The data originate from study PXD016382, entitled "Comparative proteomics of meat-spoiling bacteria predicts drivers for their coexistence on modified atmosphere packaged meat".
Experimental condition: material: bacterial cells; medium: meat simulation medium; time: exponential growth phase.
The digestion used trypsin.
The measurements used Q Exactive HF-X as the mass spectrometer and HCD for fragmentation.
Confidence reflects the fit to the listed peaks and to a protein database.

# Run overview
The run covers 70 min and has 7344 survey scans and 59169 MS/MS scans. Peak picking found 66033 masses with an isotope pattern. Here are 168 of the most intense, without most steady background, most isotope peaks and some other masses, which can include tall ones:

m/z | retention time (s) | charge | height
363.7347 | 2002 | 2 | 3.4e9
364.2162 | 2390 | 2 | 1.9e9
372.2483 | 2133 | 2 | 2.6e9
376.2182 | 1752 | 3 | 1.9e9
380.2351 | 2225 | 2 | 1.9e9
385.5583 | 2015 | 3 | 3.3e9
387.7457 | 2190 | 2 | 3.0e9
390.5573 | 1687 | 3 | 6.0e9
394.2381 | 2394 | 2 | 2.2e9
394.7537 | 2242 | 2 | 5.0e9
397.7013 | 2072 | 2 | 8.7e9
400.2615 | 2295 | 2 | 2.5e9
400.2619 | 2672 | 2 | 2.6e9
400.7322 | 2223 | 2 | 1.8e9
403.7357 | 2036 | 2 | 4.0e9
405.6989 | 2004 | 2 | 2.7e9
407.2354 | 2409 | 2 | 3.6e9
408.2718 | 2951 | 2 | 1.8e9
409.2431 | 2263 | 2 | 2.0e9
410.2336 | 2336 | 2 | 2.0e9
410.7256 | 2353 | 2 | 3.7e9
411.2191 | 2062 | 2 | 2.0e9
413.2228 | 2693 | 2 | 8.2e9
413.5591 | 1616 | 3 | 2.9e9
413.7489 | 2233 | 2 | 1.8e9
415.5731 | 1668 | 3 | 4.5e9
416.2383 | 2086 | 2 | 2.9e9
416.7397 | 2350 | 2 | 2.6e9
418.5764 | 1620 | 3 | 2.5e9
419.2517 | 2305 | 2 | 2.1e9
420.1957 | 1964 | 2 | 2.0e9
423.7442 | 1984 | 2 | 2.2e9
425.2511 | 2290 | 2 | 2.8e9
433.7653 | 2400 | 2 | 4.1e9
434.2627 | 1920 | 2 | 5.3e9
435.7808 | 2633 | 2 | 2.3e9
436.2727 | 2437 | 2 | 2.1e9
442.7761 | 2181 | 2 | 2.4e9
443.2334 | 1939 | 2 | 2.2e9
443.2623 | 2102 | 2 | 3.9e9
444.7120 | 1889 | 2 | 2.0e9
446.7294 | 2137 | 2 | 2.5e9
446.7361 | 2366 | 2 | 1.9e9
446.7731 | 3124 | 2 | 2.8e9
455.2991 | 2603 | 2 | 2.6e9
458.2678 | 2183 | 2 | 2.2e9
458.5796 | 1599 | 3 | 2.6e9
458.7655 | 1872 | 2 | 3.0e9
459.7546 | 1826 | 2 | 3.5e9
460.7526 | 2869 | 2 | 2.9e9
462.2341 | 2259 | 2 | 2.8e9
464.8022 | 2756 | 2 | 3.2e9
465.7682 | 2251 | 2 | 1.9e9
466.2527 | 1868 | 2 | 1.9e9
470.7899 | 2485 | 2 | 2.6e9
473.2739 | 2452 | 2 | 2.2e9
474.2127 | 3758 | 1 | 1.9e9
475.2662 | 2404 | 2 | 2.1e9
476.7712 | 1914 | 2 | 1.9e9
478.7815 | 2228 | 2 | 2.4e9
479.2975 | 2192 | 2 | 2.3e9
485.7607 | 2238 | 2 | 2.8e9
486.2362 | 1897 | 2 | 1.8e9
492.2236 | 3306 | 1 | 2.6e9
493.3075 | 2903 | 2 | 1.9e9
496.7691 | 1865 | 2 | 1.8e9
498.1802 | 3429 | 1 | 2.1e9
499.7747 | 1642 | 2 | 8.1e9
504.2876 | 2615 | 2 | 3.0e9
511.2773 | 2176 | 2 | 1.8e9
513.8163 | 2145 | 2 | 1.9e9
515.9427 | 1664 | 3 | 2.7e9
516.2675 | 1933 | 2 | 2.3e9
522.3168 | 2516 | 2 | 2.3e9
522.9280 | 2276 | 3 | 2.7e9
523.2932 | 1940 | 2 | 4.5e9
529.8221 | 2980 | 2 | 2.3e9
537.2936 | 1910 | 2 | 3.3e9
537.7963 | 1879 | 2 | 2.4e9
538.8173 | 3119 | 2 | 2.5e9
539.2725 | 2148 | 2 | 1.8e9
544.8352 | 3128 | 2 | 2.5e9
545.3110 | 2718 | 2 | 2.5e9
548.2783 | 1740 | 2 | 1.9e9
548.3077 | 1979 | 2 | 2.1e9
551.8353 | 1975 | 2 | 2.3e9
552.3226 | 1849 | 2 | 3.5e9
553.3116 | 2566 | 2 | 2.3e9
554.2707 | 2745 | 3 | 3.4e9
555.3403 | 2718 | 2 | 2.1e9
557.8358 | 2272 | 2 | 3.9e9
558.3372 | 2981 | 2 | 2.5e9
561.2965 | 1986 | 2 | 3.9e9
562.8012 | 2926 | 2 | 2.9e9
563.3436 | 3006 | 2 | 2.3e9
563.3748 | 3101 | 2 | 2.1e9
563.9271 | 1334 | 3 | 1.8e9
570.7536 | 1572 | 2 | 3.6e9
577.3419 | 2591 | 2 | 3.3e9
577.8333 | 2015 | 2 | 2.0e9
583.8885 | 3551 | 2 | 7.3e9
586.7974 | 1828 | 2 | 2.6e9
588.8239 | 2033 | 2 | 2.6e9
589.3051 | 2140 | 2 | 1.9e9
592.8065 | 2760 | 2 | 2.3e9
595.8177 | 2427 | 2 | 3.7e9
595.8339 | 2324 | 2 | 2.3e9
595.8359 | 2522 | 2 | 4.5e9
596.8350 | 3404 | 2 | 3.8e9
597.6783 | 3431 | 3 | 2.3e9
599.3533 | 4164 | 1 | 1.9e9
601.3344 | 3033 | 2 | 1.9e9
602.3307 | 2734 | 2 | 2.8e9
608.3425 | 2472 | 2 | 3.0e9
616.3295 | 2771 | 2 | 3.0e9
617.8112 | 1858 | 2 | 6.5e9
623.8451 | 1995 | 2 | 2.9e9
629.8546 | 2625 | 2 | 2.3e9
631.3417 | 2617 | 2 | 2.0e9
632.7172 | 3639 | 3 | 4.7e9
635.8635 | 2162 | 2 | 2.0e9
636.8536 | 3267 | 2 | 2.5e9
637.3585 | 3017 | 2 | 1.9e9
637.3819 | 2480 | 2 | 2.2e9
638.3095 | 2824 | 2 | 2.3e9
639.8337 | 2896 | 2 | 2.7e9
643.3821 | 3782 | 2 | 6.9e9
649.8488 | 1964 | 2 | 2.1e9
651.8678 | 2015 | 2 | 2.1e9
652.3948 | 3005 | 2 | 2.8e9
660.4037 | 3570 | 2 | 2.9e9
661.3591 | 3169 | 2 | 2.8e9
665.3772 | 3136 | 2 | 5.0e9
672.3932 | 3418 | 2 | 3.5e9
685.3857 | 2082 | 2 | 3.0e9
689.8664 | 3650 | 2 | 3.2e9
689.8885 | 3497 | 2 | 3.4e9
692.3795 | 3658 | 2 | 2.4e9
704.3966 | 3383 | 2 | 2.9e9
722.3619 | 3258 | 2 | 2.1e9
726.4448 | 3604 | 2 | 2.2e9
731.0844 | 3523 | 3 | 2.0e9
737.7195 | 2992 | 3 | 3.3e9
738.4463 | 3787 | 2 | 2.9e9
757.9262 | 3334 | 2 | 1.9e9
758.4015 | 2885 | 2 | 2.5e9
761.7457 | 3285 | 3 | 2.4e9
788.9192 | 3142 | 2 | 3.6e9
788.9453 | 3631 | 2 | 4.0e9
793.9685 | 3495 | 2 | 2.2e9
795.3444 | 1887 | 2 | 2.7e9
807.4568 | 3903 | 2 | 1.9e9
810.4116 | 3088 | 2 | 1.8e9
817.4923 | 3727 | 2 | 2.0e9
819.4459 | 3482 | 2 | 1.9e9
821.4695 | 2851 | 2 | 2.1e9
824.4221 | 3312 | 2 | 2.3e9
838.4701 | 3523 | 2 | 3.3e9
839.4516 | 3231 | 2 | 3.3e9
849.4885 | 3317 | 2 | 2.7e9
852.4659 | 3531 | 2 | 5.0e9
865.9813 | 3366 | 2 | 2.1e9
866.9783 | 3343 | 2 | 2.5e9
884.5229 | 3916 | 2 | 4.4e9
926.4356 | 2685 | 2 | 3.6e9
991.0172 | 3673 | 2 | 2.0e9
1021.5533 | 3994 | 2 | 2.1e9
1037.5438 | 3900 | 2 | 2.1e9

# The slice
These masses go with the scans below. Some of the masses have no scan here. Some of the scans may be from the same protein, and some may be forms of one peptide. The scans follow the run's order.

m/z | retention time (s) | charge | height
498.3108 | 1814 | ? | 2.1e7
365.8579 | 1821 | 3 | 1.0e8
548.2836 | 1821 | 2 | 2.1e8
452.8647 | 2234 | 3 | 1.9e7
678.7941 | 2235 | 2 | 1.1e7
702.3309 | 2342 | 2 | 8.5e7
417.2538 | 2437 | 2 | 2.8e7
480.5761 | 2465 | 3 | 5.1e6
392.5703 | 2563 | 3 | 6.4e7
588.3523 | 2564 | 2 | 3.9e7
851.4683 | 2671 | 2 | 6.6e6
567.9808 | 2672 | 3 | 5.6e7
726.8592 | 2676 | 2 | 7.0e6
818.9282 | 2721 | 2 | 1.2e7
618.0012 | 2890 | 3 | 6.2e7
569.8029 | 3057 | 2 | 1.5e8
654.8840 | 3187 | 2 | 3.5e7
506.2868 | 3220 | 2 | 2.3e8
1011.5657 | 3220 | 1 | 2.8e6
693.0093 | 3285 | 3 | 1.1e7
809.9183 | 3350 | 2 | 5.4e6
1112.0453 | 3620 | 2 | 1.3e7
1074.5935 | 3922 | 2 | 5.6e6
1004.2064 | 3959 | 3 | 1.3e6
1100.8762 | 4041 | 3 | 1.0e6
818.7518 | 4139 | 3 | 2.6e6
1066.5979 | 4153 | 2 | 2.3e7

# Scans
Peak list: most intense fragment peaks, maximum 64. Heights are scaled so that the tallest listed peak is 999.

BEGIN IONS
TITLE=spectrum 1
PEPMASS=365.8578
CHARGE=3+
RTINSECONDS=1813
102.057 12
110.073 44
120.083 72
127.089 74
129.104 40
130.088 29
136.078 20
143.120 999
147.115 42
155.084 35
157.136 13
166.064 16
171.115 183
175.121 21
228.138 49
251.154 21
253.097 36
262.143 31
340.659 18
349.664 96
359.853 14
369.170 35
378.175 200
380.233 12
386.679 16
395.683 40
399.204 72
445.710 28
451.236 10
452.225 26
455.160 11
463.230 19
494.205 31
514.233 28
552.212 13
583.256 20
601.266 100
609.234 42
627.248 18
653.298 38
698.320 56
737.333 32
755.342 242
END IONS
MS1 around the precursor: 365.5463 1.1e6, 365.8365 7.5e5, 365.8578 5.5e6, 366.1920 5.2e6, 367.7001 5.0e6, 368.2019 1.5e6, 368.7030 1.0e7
Ion assignments:
imm(H) 110.073
int(GP-CO) 127.089
y1-H2O 129.104
y1-NH3 130.088
a2 143.120
y1 147.115
int(GP) 155.084
b2 171.115
b3 228.138
int(DH) 253.097
y2 262.143
y6-H2O 2+ 340.659
y6 2+ 349.664
p-H2O 3+ 359.853
y7-H2O 2+ 369.170
y7 2+ 378.175
b5-H2O 380.233
y3 399.204
int(SDHD) 455.160
y9 2+ 463.230
y4 514.233
int(PSDHD) 552.212
y5-H2O 583.256
y5 601.266
y6 698.320
y7-H2O 737.333
y7 755.342
Peptide call: GLGIGPSDHDK
Match confidence: 99%
Source protein: ABC transporter ATP-binding protein (ykpA, A0A1D2KY73)

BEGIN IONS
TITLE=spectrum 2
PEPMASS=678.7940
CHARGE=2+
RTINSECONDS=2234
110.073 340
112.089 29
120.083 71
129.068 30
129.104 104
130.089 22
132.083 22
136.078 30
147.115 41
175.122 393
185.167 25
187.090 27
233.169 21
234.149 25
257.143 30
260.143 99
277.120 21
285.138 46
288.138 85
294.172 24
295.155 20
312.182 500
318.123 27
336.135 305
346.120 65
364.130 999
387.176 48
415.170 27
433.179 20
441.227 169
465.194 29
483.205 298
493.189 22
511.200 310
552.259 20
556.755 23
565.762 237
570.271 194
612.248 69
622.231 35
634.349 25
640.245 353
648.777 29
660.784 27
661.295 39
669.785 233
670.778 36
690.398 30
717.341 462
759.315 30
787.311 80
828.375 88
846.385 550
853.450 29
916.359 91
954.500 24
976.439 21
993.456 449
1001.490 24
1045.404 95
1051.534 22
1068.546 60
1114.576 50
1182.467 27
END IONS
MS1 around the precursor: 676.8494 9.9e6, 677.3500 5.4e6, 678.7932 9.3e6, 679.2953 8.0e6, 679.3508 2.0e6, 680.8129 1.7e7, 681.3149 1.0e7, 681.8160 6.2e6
Ion assignments:
imm(H) 110.073
imm(R-NH3) 112.089
imm(F) 120.083
y1 175.122
int(HF-CO) 257.143
int(FE) 277.120
int(HF) 285.138
y2-H2O 294.172
y2-NH3 295.155
y2 312.182
a3 336.135
b3-H2O 346.120
b3 364.130
y3 441.227
a4 483.205
b4-H2O 493.189
b4 511.200
y4-H2O 552.259
y8-H2O 2+ 556.755
y8 2+ 565.762
y4 570.271
a5 612.248
b5-H2O 622.231
b5 640.245
p-H2O 2+ 669.785
y5 717.341
a6 759.315
b6 787.311
y6-H2O 828.375
y6 846.385
b7 916.359
y7 993.456
b8 1045.404
b9 1182.467
Peptide call: [Gln->pyro-Glu]-QDHFEFEEHR
Match confidence: 99%
Source protein: ABC transporter ATP-binding protein (ykpA, A0A1D2KY73)

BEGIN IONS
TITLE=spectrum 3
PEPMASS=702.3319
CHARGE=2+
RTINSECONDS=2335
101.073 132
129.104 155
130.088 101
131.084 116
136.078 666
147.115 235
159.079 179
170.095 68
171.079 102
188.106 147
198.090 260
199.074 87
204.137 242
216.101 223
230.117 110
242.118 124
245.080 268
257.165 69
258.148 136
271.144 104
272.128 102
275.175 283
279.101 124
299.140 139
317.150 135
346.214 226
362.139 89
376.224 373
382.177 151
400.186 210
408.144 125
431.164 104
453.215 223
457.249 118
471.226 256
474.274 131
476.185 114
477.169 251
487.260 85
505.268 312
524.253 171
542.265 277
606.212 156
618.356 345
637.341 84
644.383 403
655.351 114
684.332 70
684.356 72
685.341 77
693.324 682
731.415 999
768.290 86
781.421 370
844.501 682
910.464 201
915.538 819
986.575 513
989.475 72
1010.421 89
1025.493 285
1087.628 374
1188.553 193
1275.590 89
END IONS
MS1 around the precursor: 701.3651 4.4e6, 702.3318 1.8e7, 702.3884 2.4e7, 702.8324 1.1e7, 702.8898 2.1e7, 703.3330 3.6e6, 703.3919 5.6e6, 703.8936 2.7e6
Ion assignments:
a1 101.073
y1-H2O 129.104
y1-NH3 130.088
imm(Y) 136.078
y1 147.115
a2 188.106
b2-H2O 198.090
b2-NH3 199.074
b2 216.101
int(TQ) 230.117
int(DE) 245.080
y2-H2O 257.165
y2-NH3 258.148
y2 275.175
int(YD) 279.101
b3-NH3 362.139
y3 376.224
int(YDE) 408.144
b4-H2O 476.185
b4-NH3 477.169
y4-H2O 487.260
y4 505.268
b5-NH3 606.212
y5 618.356
p-H2O 2+ 693.324
b6-H2O 768.290
y6 781.421
y7 910.464
b8-H2O 1010.421
y8 1025.493
y9 1188.553
y10 1275.590
Peptide call: QSYDEYLETQK
Match confidence: 99%
Source protein: ABC transporter ATP-binding protein (ykpA, A0A1D2KY73)
Apparently also in the isolation window: GTGTTAAISGLQAAGK (2+), giving b2 159.079, y2 204.137, b4 317.150, y4 346.214, y5 474.274, y7 644.383, y8 731.415, y9 844.501, y10 915.538, y11 986.575, y12 1087.628

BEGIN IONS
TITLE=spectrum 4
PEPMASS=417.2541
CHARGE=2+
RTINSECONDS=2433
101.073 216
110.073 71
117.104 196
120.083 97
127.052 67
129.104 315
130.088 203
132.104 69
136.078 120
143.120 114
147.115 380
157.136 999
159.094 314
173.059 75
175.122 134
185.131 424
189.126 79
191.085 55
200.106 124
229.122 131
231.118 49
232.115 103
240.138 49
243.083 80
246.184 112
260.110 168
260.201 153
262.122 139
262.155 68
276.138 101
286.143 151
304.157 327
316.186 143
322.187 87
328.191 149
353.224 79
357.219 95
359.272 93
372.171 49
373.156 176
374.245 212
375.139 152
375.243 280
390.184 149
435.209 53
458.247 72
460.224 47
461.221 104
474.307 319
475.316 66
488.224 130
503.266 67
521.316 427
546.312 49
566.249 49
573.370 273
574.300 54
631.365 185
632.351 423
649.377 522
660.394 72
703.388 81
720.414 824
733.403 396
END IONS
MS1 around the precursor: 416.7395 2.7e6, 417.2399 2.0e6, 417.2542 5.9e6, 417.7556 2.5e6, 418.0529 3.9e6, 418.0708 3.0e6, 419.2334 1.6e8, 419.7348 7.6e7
Ion assignments:
imm(Q) 101.073
imm(F) 120.083
y1-H2O 129.104
y1-NH3 130.088
y1 147.115
a2 157.136
b2 185.131
int(AQ) 200.106
y2 260.201
int(FN) 262.122
int(QF) 276.138
y3-NH3 357.219
y3 374.245
int(QFN) 390.184
int(AQFN) 461.221
int(QFNI) 503.266
y4 521.316
y5-NH3 632.351
y5 649.377
y6-NH3 703.388
y6 720.414
Peptide call: LAQFNIK
Match confidence: 99%
Source protein: ABC transporter substrate-binding protein (CNY62_03430, A0A291KJL6)

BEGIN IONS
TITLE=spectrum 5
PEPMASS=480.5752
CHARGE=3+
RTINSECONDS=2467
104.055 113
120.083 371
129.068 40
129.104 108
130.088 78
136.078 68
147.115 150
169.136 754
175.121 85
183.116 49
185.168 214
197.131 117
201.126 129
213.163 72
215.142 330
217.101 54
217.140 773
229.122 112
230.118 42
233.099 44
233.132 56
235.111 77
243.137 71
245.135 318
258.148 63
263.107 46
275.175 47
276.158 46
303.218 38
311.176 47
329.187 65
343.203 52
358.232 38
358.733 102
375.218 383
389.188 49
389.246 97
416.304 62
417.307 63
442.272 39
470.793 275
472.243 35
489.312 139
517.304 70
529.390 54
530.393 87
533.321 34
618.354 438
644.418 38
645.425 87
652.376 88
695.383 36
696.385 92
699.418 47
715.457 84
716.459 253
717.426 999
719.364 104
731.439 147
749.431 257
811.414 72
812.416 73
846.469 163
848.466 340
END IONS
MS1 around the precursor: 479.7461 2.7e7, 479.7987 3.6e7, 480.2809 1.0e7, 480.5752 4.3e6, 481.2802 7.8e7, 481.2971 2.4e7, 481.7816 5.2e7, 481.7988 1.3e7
Ion assignments:
imm(F) 120.083
y1-H2O 129.104
y1-NH3 130.088
y1 147.115
b2-H2O 183.116
b2 201.126
b3 258.148
b5 472.243
Peptide call: TVGVDTTFEDLDK
Match confidence: 35%

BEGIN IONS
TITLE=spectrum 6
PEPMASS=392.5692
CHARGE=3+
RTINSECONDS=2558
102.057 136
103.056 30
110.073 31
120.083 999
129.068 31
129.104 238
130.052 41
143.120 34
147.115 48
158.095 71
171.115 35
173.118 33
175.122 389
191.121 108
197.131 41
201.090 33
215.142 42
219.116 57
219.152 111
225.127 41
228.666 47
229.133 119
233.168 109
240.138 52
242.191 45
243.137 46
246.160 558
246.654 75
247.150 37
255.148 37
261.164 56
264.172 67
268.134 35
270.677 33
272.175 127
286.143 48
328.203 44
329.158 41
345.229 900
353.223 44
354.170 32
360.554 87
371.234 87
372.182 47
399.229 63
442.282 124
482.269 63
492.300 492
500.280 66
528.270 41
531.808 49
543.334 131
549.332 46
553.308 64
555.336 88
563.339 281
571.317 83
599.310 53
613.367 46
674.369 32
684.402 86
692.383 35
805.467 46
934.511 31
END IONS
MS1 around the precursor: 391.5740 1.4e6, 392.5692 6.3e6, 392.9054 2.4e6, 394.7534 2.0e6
Ion assignments:
imm(E) 102.057
imm(F) 120.083
int(VA-CO) 143.120
y1-NH3 158.095
int(VA) 171.115
y3 2+ 173.118
y1 175.122
int(AF-CO) 191.121
int(EA) 201.090
int(EL-CO) 215.142
int(AF) 219.116
int(EL-H2O) 225.127
y2-NH3 229.133
b2 242.191
int(EL) 243.137
y2 246.160
y4 2+ 246.654
y3-NH3 328.203
y3 345.229
b3-H2O 353.223
int(ELE-H2O) 354.170
b3 371.234
int(ELE) 372.182
y4 492.300
int(KELE) 500.280
y9 2+ 531.808
y5 563.339
b5 613.367
y6-H2O 674.369
b6 684.402
y6 692.383
y7 805.467
y8 934.511
Peptide call: IKELEAFVAR
Match confidence: 99%
Source protein: ABC transporter ATP-binding protein (ykpA, A0A1D2KY73)

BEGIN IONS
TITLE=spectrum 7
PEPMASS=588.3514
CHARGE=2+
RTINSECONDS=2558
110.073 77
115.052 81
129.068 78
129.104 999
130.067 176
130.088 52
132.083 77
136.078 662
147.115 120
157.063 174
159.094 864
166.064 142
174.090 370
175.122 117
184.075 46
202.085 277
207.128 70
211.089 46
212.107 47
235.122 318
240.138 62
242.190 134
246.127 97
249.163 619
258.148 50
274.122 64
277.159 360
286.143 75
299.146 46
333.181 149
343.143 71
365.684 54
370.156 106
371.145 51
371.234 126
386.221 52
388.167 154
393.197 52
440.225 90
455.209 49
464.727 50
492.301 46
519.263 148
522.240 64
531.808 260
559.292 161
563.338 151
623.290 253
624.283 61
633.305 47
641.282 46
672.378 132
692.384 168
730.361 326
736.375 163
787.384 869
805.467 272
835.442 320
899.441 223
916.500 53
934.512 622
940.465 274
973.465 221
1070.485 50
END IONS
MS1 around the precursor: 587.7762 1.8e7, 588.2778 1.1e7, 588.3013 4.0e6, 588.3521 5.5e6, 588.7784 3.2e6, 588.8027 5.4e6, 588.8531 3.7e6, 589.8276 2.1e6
Same neutral mass as scan 6, at another charge and at about the same time. Shared peaks include that scan's b3, y1, y4, y5, y6, y7, y8 and y9 2+.
Ion assignments:
y1 175.122
b2 242.190
b3 371.234
y4 492.301
y9 2+ 531.808
y5 563.338
y6 692.384
y7 805.467
y8-H2O 916.500
y8 934.512
Peptide call: IKELEAFVAR
Match confidence: 99%
Source protein: ABC transporter ATP-binding protein (ykpA, A0A1D2KY73)

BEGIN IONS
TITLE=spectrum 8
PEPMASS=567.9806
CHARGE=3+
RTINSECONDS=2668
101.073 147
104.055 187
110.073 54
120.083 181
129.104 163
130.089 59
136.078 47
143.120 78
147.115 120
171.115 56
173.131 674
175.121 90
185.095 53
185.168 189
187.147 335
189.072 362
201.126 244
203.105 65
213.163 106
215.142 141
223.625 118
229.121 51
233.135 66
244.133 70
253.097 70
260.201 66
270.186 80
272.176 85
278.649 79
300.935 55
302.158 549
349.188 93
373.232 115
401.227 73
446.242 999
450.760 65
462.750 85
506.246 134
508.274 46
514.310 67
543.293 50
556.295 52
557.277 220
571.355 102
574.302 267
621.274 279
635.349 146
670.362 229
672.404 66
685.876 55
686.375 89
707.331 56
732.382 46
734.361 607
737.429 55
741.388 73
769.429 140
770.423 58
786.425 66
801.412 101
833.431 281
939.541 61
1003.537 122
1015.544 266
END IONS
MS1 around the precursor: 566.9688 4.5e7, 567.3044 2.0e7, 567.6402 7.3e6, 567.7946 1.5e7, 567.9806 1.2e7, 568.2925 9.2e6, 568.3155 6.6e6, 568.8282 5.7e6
Ion assignments:
imm(Q) 101.073
y1 175.121
a2 187.147
b2 215.142
y4 2+ 223.625
y5-H2O 2+ 278.649
y3 349.188
y4 446.242
b8 2+ 450.760
b9 2+ 508.274
y5-H2O 556.295
y5-NH3 557.277
b5 571.355
y5 574.302
y6-NH3 670.362
b6 672.404
b9 1015.544
Peptide call: TLDKITLDDIQPSSR
Match confidence: 99%
Source protein: ABC transporter ATP-binding protein (ykpA, A0A1D2KY73)
Apparently also in the isolation window: MGLVLDM[Oxidation]SPR (2+), giving b2 189.072, y2 272.176, b3 302.158, b4 401.227, y4 506.246, b5 514.310, y5 621.274, y6 734.361, y7 833.431, y9 1003.537

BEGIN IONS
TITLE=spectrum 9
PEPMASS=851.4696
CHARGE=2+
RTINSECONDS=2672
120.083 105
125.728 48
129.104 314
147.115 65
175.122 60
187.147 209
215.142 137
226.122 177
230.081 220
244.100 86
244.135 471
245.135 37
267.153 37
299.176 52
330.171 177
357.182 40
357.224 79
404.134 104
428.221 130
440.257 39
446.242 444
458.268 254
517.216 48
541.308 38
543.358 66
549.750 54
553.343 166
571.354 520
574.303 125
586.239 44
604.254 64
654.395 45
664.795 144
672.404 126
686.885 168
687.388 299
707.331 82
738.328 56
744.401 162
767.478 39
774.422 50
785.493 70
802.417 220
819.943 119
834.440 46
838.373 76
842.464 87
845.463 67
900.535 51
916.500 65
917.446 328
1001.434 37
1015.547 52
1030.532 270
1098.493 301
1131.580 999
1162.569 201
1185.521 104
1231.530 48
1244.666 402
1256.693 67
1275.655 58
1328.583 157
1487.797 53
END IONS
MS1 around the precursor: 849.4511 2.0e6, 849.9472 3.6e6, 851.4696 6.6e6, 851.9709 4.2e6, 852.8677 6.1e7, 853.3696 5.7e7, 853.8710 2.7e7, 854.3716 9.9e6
The same neutral mass as scan 8, in a different charge state and at about the same time. Recurring here: that scan's b2, b5, b6, b9, y1, y4 and y5.
Ion assignments:
y1 175.122
a2 187.147
b2 215.142
int(QP) 226.122
int(DK) 244.135
b3 330.171
int(DIQ) 357.182
b4-H2O 440.257
y4 446.242
b4 458.268
a5 543.358
b5-H2O 553.343
b5 571.354
y5 574.303
b6-H2O 654.395
b6 672.404
y12 2+ 686.885
y6 687.388
y13 2+ 744.401
b7-H2O 767.478
b7 785.493
y7 802.417
p-H2O 2+ 842.464
y8 917.446
b9 1015.547
y9 1030.532
y10 1131.580
y11 1244.666
b11 1256.693
y13 1487.797
Peptide call: TLDKITLDDIQPSSR
Match confidence: 99%
Source protein: ABC transporter ATP-binding protein (ykpA, A0A1D2KY73)
Apparently also in the isolation window: LANEIMDAANNTGAAVK (2+), giving y1 147.115, b3 299.176, b4 428.221, b5 541.308, y8 774.422, y9 845.463, y10 916.500, y12 1162.569, y13 1275.655

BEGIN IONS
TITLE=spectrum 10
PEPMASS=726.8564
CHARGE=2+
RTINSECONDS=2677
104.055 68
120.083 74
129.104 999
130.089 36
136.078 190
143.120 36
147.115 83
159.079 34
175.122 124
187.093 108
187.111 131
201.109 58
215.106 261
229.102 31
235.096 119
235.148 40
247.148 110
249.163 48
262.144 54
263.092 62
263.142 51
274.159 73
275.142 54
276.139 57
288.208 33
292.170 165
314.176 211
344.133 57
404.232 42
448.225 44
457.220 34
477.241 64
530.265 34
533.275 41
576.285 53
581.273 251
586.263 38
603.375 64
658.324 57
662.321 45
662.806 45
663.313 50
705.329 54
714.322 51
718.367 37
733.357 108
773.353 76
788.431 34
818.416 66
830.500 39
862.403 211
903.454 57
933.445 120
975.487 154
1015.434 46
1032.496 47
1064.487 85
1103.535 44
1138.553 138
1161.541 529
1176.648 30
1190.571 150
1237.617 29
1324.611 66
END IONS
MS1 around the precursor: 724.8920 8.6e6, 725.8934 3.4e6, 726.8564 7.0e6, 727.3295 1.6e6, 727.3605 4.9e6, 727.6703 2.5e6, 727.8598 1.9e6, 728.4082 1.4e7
Ion assignments:
imm(M) 104.055
y1-H2O 129.104
y1-NH3 130.089
imm(Y) 136.078
y1 147.115
y2 262.144
b2-H2O 274.159
b2-NH3 275.142
b2 292.170
int(PMD) 344.133
y3 448.225
int(PMDI) 457.220
y4 576.285
y9 2+ 581.273
int(PMDIE) 586.263
y10 2+ 662.806
y10 2+ M+1 663.313
y5 705.329
int(PMDIEQ) 714.322
y6 818.416
y7 933.445
y8 1064.487
y9 1161.541
y10 1324.611
Peptide call: KYPMDIEQWDK
Match confidence: 99%
Source protein: ABC transporter substrate-binding protein (CNY62_03430, A0A291KJL6)
Apparently also in the isolation window: DVVYIEAEESAAR (2+), giving y1 175.122, b2 215.106, b3 314.176, y4 404.232, b4 477.241, y5 533.275, y6 662.321, y7 733.357, y8 862.403, y9 975.487, y10 1138.553, y11 1237.617

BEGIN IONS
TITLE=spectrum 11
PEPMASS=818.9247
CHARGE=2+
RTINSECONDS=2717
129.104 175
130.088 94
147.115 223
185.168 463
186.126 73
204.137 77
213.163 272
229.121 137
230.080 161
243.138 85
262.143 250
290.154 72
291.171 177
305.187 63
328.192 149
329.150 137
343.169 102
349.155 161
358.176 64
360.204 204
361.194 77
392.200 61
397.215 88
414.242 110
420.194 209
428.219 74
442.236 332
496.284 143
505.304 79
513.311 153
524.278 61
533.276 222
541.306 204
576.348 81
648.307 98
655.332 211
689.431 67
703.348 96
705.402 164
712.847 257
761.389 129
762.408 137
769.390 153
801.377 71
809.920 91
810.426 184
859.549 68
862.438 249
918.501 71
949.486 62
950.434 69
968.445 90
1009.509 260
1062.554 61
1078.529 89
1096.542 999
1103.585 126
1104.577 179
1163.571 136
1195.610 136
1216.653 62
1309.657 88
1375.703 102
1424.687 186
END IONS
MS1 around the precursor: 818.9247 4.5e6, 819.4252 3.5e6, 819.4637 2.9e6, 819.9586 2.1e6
Ion assignments:
y1-H2O 129.104
y1-NH3 130.088
y1 147.115
a2 185.168
b2 213.163
int(DN) 230.080
y2 262.143
b3 328.192
int(DNV) 329.150
int(LDN) 343.169
a4 414.242
b4 442.236
a5 513.311
b5-NH3 524.278
y4 533.276
b5 541.306
y5 648.307
y11 2+ 655.332
y12 2+ 712.847
y6 761.389
y13 2+ 769.390
p-H2O 2+ 809.920
y7 862.438
y8 1009.509
y9-H2O 1078.529
y9 1096.542
b10 1104.577
y10 1195.610
y11 1309.657
b12 1375.703
y12 1424.687
Peptide call: VLDNVSFTLDRDDK
Match confidence: 99%
Source protein: ABC transporter ATP-binding protein (ykpA, A0A1D2KY73)
Apparently also in the isolation window: VELENGHAVLATISGK (2+), giving y2 204.137, b2 229.121, y3 291.171, y5 505.304, y6 576.348, y7 689.431, b9 949.486

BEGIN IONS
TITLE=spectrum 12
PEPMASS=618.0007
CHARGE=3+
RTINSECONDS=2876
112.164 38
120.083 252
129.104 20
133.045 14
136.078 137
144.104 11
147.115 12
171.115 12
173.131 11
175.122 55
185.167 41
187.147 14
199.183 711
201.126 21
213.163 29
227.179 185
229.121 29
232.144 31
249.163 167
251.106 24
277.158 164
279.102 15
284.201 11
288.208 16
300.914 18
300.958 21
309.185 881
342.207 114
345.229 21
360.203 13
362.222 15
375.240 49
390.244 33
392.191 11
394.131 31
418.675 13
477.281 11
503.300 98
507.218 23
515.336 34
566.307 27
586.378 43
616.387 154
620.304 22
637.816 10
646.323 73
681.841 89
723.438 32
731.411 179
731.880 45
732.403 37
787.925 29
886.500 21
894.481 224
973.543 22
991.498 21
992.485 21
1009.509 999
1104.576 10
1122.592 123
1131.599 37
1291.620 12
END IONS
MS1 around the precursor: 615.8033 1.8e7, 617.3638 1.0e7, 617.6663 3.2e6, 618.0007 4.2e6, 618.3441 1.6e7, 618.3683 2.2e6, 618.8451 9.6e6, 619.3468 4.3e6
Ion assignments: nothing assigned
Peptide call: no confident match

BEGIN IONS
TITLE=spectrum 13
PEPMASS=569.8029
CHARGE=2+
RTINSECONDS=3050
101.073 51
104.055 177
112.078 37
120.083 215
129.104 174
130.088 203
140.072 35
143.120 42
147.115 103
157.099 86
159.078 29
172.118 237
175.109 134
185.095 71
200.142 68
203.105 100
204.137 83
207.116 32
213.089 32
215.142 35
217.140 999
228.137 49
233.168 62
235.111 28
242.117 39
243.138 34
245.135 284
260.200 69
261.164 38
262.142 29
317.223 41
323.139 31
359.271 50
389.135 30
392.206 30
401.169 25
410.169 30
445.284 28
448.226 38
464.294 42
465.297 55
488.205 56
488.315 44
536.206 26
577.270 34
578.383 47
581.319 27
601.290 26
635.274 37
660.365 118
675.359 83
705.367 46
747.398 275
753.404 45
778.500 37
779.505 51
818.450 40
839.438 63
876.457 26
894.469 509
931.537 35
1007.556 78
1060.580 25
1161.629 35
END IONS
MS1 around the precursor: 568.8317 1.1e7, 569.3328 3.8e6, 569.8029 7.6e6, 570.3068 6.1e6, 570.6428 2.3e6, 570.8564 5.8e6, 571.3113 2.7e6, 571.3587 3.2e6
Ion assignments:
imm(M) 104.055
imm(F) 120.083
y1-H2O 129.104
y1-NH3 130.088
y1 147.115
int(FS-CO) 207.116
a2 217.140
int(LF-CO) 233.168
int(FS) 235.111
b2 245.135
y2 260.200
int(LF) 261.164
y3 359.271
int(SGDE) 389.135
b3 392.206
int(GDEV) 401.169
y4 488.315
y6 660.365
y7 747.398
y8-H2O 876.457
y8 894.469
y9 1007.556
Peptide call: MLFSGDEVLK
Match confidence: 99%
Source protein: ABC transporter ATP-binding protein (ykpA, A0A1D2KY73)
Apparently also in the isolation window: TTGVSTTELLKEWDK (3+), giving b2 203.105, y2 262.142, y3 448.226, y4 577.270, y5 705.367, y6 818.450, y7 931.537, y8 1060.580, y9 1161.629

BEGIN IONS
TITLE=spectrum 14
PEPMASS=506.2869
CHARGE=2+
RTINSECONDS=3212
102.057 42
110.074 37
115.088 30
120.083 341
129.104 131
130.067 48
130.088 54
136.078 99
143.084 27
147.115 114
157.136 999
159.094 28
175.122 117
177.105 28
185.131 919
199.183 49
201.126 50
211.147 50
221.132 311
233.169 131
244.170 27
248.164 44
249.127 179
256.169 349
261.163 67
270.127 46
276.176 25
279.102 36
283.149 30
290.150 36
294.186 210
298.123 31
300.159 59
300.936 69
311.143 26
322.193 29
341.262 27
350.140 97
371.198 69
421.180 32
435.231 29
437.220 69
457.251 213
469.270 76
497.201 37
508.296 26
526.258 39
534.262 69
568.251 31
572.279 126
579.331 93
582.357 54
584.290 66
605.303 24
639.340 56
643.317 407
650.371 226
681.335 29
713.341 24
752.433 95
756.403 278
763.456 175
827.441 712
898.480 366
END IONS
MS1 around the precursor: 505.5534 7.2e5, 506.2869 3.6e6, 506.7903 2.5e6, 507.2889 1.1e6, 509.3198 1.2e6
Ion assignments:
int(AA-CO) 115.088
imm(F) 120.083
y1-H2O 129.104
y1-NH3 130.088
imm(Y) 136.078
int(AA) 143.084
y1 147.115
a2 157.136
b2 185.131
b3 256.169
y2-H2O 276.176
int(DY) 279.102
int(YF-CO) 283.149
y2 294.186
int(LAD) 300.159
int(YF) 311.143
int(ADY) 350.140
int(ALAD) 371.198
y3 457.251
y4 572.279
y5 643.317
y6 756.403
y7 827.441
y8 898.480
Peptide call: LAALADYFK
Match confidence: 99%
Source protein: DNA-binding protein (BTBSAS_30092, A0A291KE66)

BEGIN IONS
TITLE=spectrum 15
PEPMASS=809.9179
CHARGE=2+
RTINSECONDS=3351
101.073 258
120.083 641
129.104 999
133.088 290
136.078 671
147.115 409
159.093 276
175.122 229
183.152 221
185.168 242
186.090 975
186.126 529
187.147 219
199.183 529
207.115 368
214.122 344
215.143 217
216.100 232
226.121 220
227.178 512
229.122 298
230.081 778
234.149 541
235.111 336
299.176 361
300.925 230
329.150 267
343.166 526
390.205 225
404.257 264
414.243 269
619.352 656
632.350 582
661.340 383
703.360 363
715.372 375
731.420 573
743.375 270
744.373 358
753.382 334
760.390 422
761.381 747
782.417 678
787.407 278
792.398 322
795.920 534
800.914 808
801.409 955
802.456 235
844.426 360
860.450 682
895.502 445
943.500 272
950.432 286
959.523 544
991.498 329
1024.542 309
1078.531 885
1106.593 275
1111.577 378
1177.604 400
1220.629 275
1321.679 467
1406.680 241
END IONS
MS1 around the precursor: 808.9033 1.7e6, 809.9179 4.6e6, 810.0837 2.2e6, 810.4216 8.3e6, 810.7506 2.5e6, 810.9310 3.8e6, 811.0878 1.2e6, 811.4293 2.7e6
Against scan 11, the neutral mass is about 18.01 Da lighter. Shared peaks include that scan's y1. Shifted by that mass: that scan's y6 to 743.375, y7 to 844.426, y8 to 991.498, y9 to 1078.531, y10 to 1177.604.
Ion assignments:
imm(F) 120.083
y1-H2O 129.104
y1 147.115
a2 185.168
y2-H2O 226.121
int(DNV) 329.150
int(LDN) 343.166
y6 743.375
y13 2+ 760.390
p-H2O 2+ 800.914
p-NH3 2+ 801.409
y7 844.426
y8 991.498
y9 1078.531
y10 1177.604
y12 1406.680
Peptide call: VLDNVSFTLDRDD[Dehydrated]K
Match confidence: 55%
Not ruled out: VLDNVSFTLD[Dehydrated]RDDK - 5%; VLDNVSFTLDRD[Dehydrated]DK - 5%
Source protein: ABC transporter ATP-binding protein (ykpA, A0A1D2KY73), if the peptide is right

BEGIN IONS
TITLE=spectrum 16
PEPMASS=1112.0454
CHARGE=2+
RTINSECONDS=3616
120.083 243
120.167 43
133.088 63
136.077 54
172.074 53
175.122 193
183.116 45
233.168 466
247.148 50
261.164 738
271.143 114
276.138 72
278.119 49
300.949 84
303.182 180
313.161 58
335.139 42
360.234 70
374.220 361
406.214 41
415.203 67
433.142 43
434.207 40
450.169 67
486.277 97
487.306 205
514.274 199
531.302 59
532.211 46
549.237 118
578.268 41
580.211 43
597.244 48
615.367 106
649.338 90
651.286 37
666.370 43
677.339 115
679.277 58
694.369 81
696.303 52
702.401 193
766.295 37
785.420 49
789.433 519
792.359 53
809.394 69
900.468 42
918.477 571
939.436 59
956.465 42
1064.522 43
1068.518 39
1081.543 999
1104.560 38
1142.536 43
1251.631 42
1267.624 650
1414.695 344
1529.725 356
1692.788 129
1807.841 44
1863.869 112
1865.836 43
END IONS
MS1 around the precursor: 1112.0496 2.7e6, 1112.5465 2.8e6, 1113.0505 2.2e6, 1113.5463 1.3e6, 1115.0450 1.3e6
Ion assignments:
imm(F) 120.083
imm(Y) 136.077
int(GN) 172.074
y1 175.122
a2 233.168
int(FV) 247.148
b2 261.164
int(VGN) 271.143
int(NY) 278.119
y2 303.182
int(GNY) 335.139
b3 360.234
y3 374.220
int(VGNY) 434.207
int(GNYD) 450.169
y4 487.306
b5-NH3 514.274
b5 531.302
y5 615.367
a6 666.370
b6-NH3 677.339
b6 694.369
y6 702.401
y7 789.433
b7 809.394
y8-H2O 900.468
y8 918.477
b8-NH3 939.436
b8 956.465
y9-NH3 1064.522
y9 1081.543
y10 1267.624
y11 1414.695
y12 1529.725
y13 1692.788
y15 1863.869
Peptide call: LFVGNYDFWYESSQLAQR
Match confidence: 99%
Source protein: ABC transporter ATP-binding protein (ykpA, A0A1D2KY73)

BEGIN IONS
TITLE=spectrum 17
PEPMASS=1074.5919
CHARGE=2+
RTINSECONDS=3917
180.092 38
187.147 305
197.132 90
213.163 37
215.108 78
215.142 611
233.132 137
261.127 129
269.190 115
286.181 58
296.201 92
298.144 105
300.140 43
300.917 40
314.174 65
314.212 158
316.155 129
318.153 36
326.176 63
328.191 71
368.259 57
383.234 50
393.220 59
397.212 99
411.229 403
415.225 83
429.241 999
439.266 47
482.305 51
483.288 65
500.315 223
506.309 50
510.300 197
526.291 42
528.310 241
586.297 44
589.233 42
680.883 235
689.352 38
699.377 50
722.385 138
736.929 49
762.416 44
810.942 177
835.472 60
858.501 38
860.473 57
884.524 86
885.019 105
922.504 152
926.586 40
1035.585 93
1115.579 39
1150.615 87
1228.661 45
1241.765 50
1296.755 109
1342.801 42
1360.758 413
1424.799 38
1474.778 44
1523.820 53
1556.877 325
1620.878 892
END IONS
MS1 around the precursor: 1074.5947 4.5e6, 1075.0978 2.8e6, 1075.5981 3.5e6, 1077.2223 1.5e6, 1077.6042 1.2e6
Ion assignments:
a2 187.147
b2-H2O 197.132
int(LV) 213.163
b2 215.142
int(PY-CO) 233.132
int(PY) 261.127
b3-H2O 296.201
int(DIS-H2O) 298.144
int(VDV) 314.174
b3 314.212
int(DIS) 316.155
int(PLD) 326.176
int(LVD) 328.191
y3 393.220
b4-H2O 411.229
b4 429.241
a5 500.315
y4 506.309
b5-H2O 510.300
int(PLDIS) 526.291
b5 528.310
int(PYPLD) 586.297
y12 2+ 680.883
int(PYPLDI) 699.377
y6 722.385
y13 2+ 762.416
y14 2+ 810.942
y7 835.472
y8-CH4SO 858.501
y15 2+ 860.473
y8 922.504
y9 1035.585
y10 1150.615
y12-CH4SO 1296.755
y12 1360.758
y13 1523.820
y14-CH4SO 1556.877
y14 1620.878
Peptide call: TLVDVPYPLDISISEIM[Oxidation]VK
Match confidence: 99%
Source protein: DNA-binding protein (BTBSAS_30092, A0A291KE66)

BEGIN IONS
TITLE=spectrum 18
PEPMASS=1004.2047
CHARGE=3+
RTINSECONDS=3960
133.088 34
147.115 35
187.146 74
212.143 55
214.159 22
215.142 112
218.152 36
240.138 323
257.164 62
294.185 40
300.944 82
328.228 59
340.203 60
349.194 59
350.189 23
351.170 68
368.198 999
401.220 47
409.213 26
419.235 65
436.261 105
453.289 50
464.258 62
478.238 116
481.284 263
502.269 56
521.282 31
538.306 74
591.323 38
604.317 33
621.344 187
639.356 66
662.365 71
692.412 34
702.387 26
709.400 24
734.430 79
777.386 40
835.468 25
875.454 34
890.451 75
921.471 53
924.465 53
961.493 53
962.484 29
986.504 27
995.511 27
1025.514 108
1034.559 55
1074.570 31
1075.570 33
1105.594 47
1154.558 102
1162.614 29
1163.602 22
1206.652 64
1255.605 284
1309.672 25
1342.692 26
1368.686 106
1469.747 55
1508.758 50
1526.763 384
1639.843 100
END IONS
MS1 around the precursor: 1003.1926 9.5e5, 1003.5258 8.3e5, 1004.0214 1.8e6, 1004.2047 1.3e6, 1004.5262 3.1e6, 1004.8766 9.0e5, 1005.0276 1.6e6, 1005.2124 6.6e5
Ion assignments:
y1 147.115
a2 187.146
b2 215.142
y2 294.185
b3 328.228
y3 409.213
y6 692.412
y8 921.471
y9 1034.559
y10 1105.594
y21 2+ 1163.602
y11 1206.652
Peptide call: TLILDEPTNHLDLESITALNDGLLDFK
Match confidence: 90%
Source protein: ABC transporter ATP-binding protein (ykpA, A0A1D2KY73)

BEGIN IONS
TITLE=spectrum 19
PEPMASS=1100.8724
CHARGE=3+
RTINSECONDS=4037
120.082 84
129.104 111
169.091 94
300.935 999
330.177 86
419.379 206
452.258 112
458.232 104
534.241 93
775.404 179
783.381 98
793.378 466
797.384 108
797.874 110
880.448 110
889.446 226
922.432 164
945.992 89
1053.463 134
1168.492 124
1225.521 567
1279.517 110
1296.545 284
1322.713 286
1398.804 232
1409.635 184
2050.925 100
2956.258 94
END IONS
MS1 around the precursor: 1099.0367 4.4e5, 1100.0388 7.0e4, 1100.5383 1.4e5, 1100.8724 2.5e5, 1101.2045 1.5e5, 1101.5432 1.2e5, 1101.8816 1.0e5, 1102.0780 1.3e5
Ion assignments:
imm(F) 120.082
y1-H2O 129.104
y4 452.258
b4 458.232
b7 775.404
y7 793.378
b16 2+ 797.384
b18-H2O 2+ 880.448
b18 2+ 889.446
y8 922.432
b19 2+ 945.992
y9 1053.463
y10 1168.492
y11 1225.521
y12-NH3 1279.517
y12 1296.545
b14 1409.635
Peptide call: DDKVAFVGNDSSSSALLAILAGDMEPDEGTFK isolated at M+1
Match confidence: 70%
Not ruled out: DDKVAFVGN[Deamidated]DSSSSALLAILAGDMEPDEGTFK - 15%
Source protein: ABC transporter ATP-binding protein (ykpA, A0A1D2KY73)

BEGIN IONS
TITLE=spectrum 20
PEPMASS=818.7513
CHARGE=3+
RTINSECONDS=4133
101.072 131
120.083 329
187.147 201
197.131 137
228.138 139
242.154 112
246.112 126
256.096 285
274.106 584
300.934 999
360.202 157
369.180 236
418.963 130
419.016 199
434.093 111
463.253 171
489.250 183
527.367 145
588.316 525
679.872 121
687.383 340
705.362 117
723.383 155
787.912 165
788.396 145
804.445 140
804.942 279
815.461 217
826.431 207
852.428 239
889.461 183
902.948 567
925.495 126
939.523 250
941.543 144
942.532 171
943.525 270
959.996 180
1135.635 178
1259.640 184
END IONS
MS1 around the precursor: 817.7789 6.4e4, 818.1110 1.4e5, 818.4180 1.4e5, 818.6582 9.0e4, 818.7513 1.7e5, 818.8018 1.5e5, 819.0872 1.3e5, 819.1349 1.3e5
Ion assignments: nothing assigned
Peptide call: unknown

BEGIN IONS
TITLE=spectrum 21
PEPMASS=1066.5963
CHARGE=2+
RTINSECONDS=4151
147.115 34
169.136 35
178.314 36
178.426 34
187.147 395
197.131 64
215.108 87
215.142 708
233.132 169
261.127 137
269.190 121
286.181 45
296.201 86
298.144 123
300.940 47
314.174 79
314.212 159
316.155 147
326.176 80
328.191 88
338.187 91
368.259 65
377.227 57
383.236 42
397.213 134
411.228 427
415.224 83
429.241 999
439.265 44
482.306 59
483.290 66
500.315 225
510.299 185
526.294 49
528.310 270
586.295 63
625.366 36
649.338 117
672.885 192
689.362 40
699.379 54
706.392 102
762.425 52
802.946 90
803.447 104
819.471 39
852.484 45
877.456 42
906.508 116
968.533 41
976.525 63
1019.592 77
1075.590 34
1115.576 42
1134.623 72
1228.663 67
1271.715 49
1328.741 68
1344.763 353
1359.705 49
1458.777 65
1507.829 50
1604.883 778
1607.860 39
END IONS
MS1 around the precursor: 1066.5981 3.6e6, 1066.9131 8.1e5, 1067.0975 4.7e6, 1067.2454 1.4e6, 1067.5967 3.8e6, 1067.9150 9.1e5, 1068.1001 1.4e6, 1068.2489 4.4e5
Compared with scan 17, the neutral mass is about 15.99 Da lighter. Shared peaks include that scan's b2, b3, b4 and b5. Shifted by that mass: that scan's y3 to 377.227, y6 to 706.392, y7 to 819.471, y8 to 906.508, y9 to 1019.592.
Ion assignments:
y1 147.115
a2 187.147
b2-H2O 197.131
int(VD) 215.108
b2 215.142
int(PY-CO) 233.132
int(PY) 261.127
b3-H2O 296.201
int(DIS-H2O) 298.144
int(VDV) 314.174
b3 314.212
int(DIS) 316.155
int(PLD) 326.176
int(LVD) 328.191
y3 377.227
b4-H2O 411.228
b4 429.241
int(PLDI) 439.265
a5 500.315
y9 2+ 510.299
int(PLDIS) 526.294
b5 528.310
int(PYPLD) 586.295
b6 625.366
y12 2+ 672.885
y6-NH3 689.362
int(PYPLDI) 699.379
y6 706.392
y14 2+ 802.946
y14 2+ M+1 803.447
y7 819.471
y15 2+ 852.484
y8 906.508
y9 1019.592
y10 1134.623
y12 1344.763
y13 1507.829
y14 1604.883
Peptide call: TLVDVPYPLDISISEIMVK
Match confidence: 99%
Source protein: DNA-binding protein (BTBSAS_30092, A0A291KE66)

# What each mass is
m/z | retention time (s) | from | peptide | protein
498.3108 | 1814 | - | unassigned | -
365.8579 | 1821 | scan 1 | GLGIGPSDHDK | ykpA
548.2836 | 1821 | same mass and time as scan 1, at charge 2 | GLGIGPSDHDK | ykpA
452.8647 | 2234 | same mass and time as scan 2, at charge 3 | [Gln->pyro-Glu]-QDHFEFEEHR | ykpA
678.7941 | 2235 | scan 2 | [Gln->pyro-Glu]-QDHFEFEEHR | ykpA
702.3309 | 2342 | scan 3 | QSYDEYLETQK | ykpA
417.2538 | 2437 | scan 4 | LAQFNIK | ABC transporter substrate-binding protein (A0A291KJL6)
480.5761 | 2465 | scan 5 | TVGVDTTFEDLDK (only a guess) | -
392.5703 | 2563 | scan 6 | IKELEAFVAR | ykpA
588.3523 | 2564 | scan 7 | IKELEAFVAR | ykpA
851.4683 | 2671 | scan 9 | TLDKITLDDIQPSSR | ykpA
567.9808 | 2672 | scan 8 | TLDKITLDDIQPSSR | ykpA
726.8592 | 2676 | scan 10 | KYPMDIEQWDK | ABC transporter substrate-binding protein (A0A291KJL6)
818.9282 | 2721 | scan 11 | VLDNVSFTLDRDDK | ykpA
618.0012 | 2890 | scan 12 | unassigned | -
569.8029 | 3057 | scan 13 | MLFSGDEVLK | ykpA
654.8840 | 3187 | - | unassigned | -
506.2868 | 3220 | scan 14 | LAALADYFK | DNA-binding protein (A0A291KE66)
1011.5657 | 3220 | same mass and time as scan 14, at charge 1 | LAALADYFK | DNA-binding protein (A0A291KE66)
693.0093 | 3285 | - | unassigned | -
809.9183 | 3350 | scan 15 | VLDNVSFTLDRDD[Dehydrated]K (uncertain) | ykpA, if the peptide is right
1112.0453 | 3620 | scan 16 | LFVGNYDFWYESSQLAQR | ykpA
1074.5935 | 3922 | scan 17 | TLVDVPYPLDISISEIM[Oxidation]VK | DNA-binding protein (A0A291KE66)
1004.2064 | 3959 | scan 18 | TLILDEPTNHLDLESITALNDGLLDFK | ykpA
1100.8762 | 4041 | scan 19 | DDKVAFVGNDSSSSALLAILAGDMEPDEGTFK isolated at M+1 (uncertain) | ykpA
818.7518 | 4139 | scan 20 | unassigned | -
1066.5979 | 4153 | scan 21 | TLVDVPYPLDISISEIMVK | DNA-binding protein (A0A291KE66)

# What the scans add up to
- Scans 1, 2, 3, 6, 7, 8, 9, 11, 13, 16, 18 and 19: 10 peptides of ABC transporter ATP-binding protein (ykpA, A0A1D2KY73). These scans cover residues 72-81, 142-152, 233-250, 263-272, 289-303, 335-377, 426-435, 460-486 and 519-529 of its 529 residues. Scan 15 may belong here too.
- Scans 4 and 10: 2 peptides of ABC transporter substrate-binding protein (CNY62_03430, A0A291KJL6). These scans cover residues 165-175 and 208-214 of its 264 residues.
- Scans 14, 17 and 21: 2 peptides of DNA-binding protein (BTBSAS_30092, A0A291KE66). These scans cover residues 71-89 and 168-176 of its 179 residues.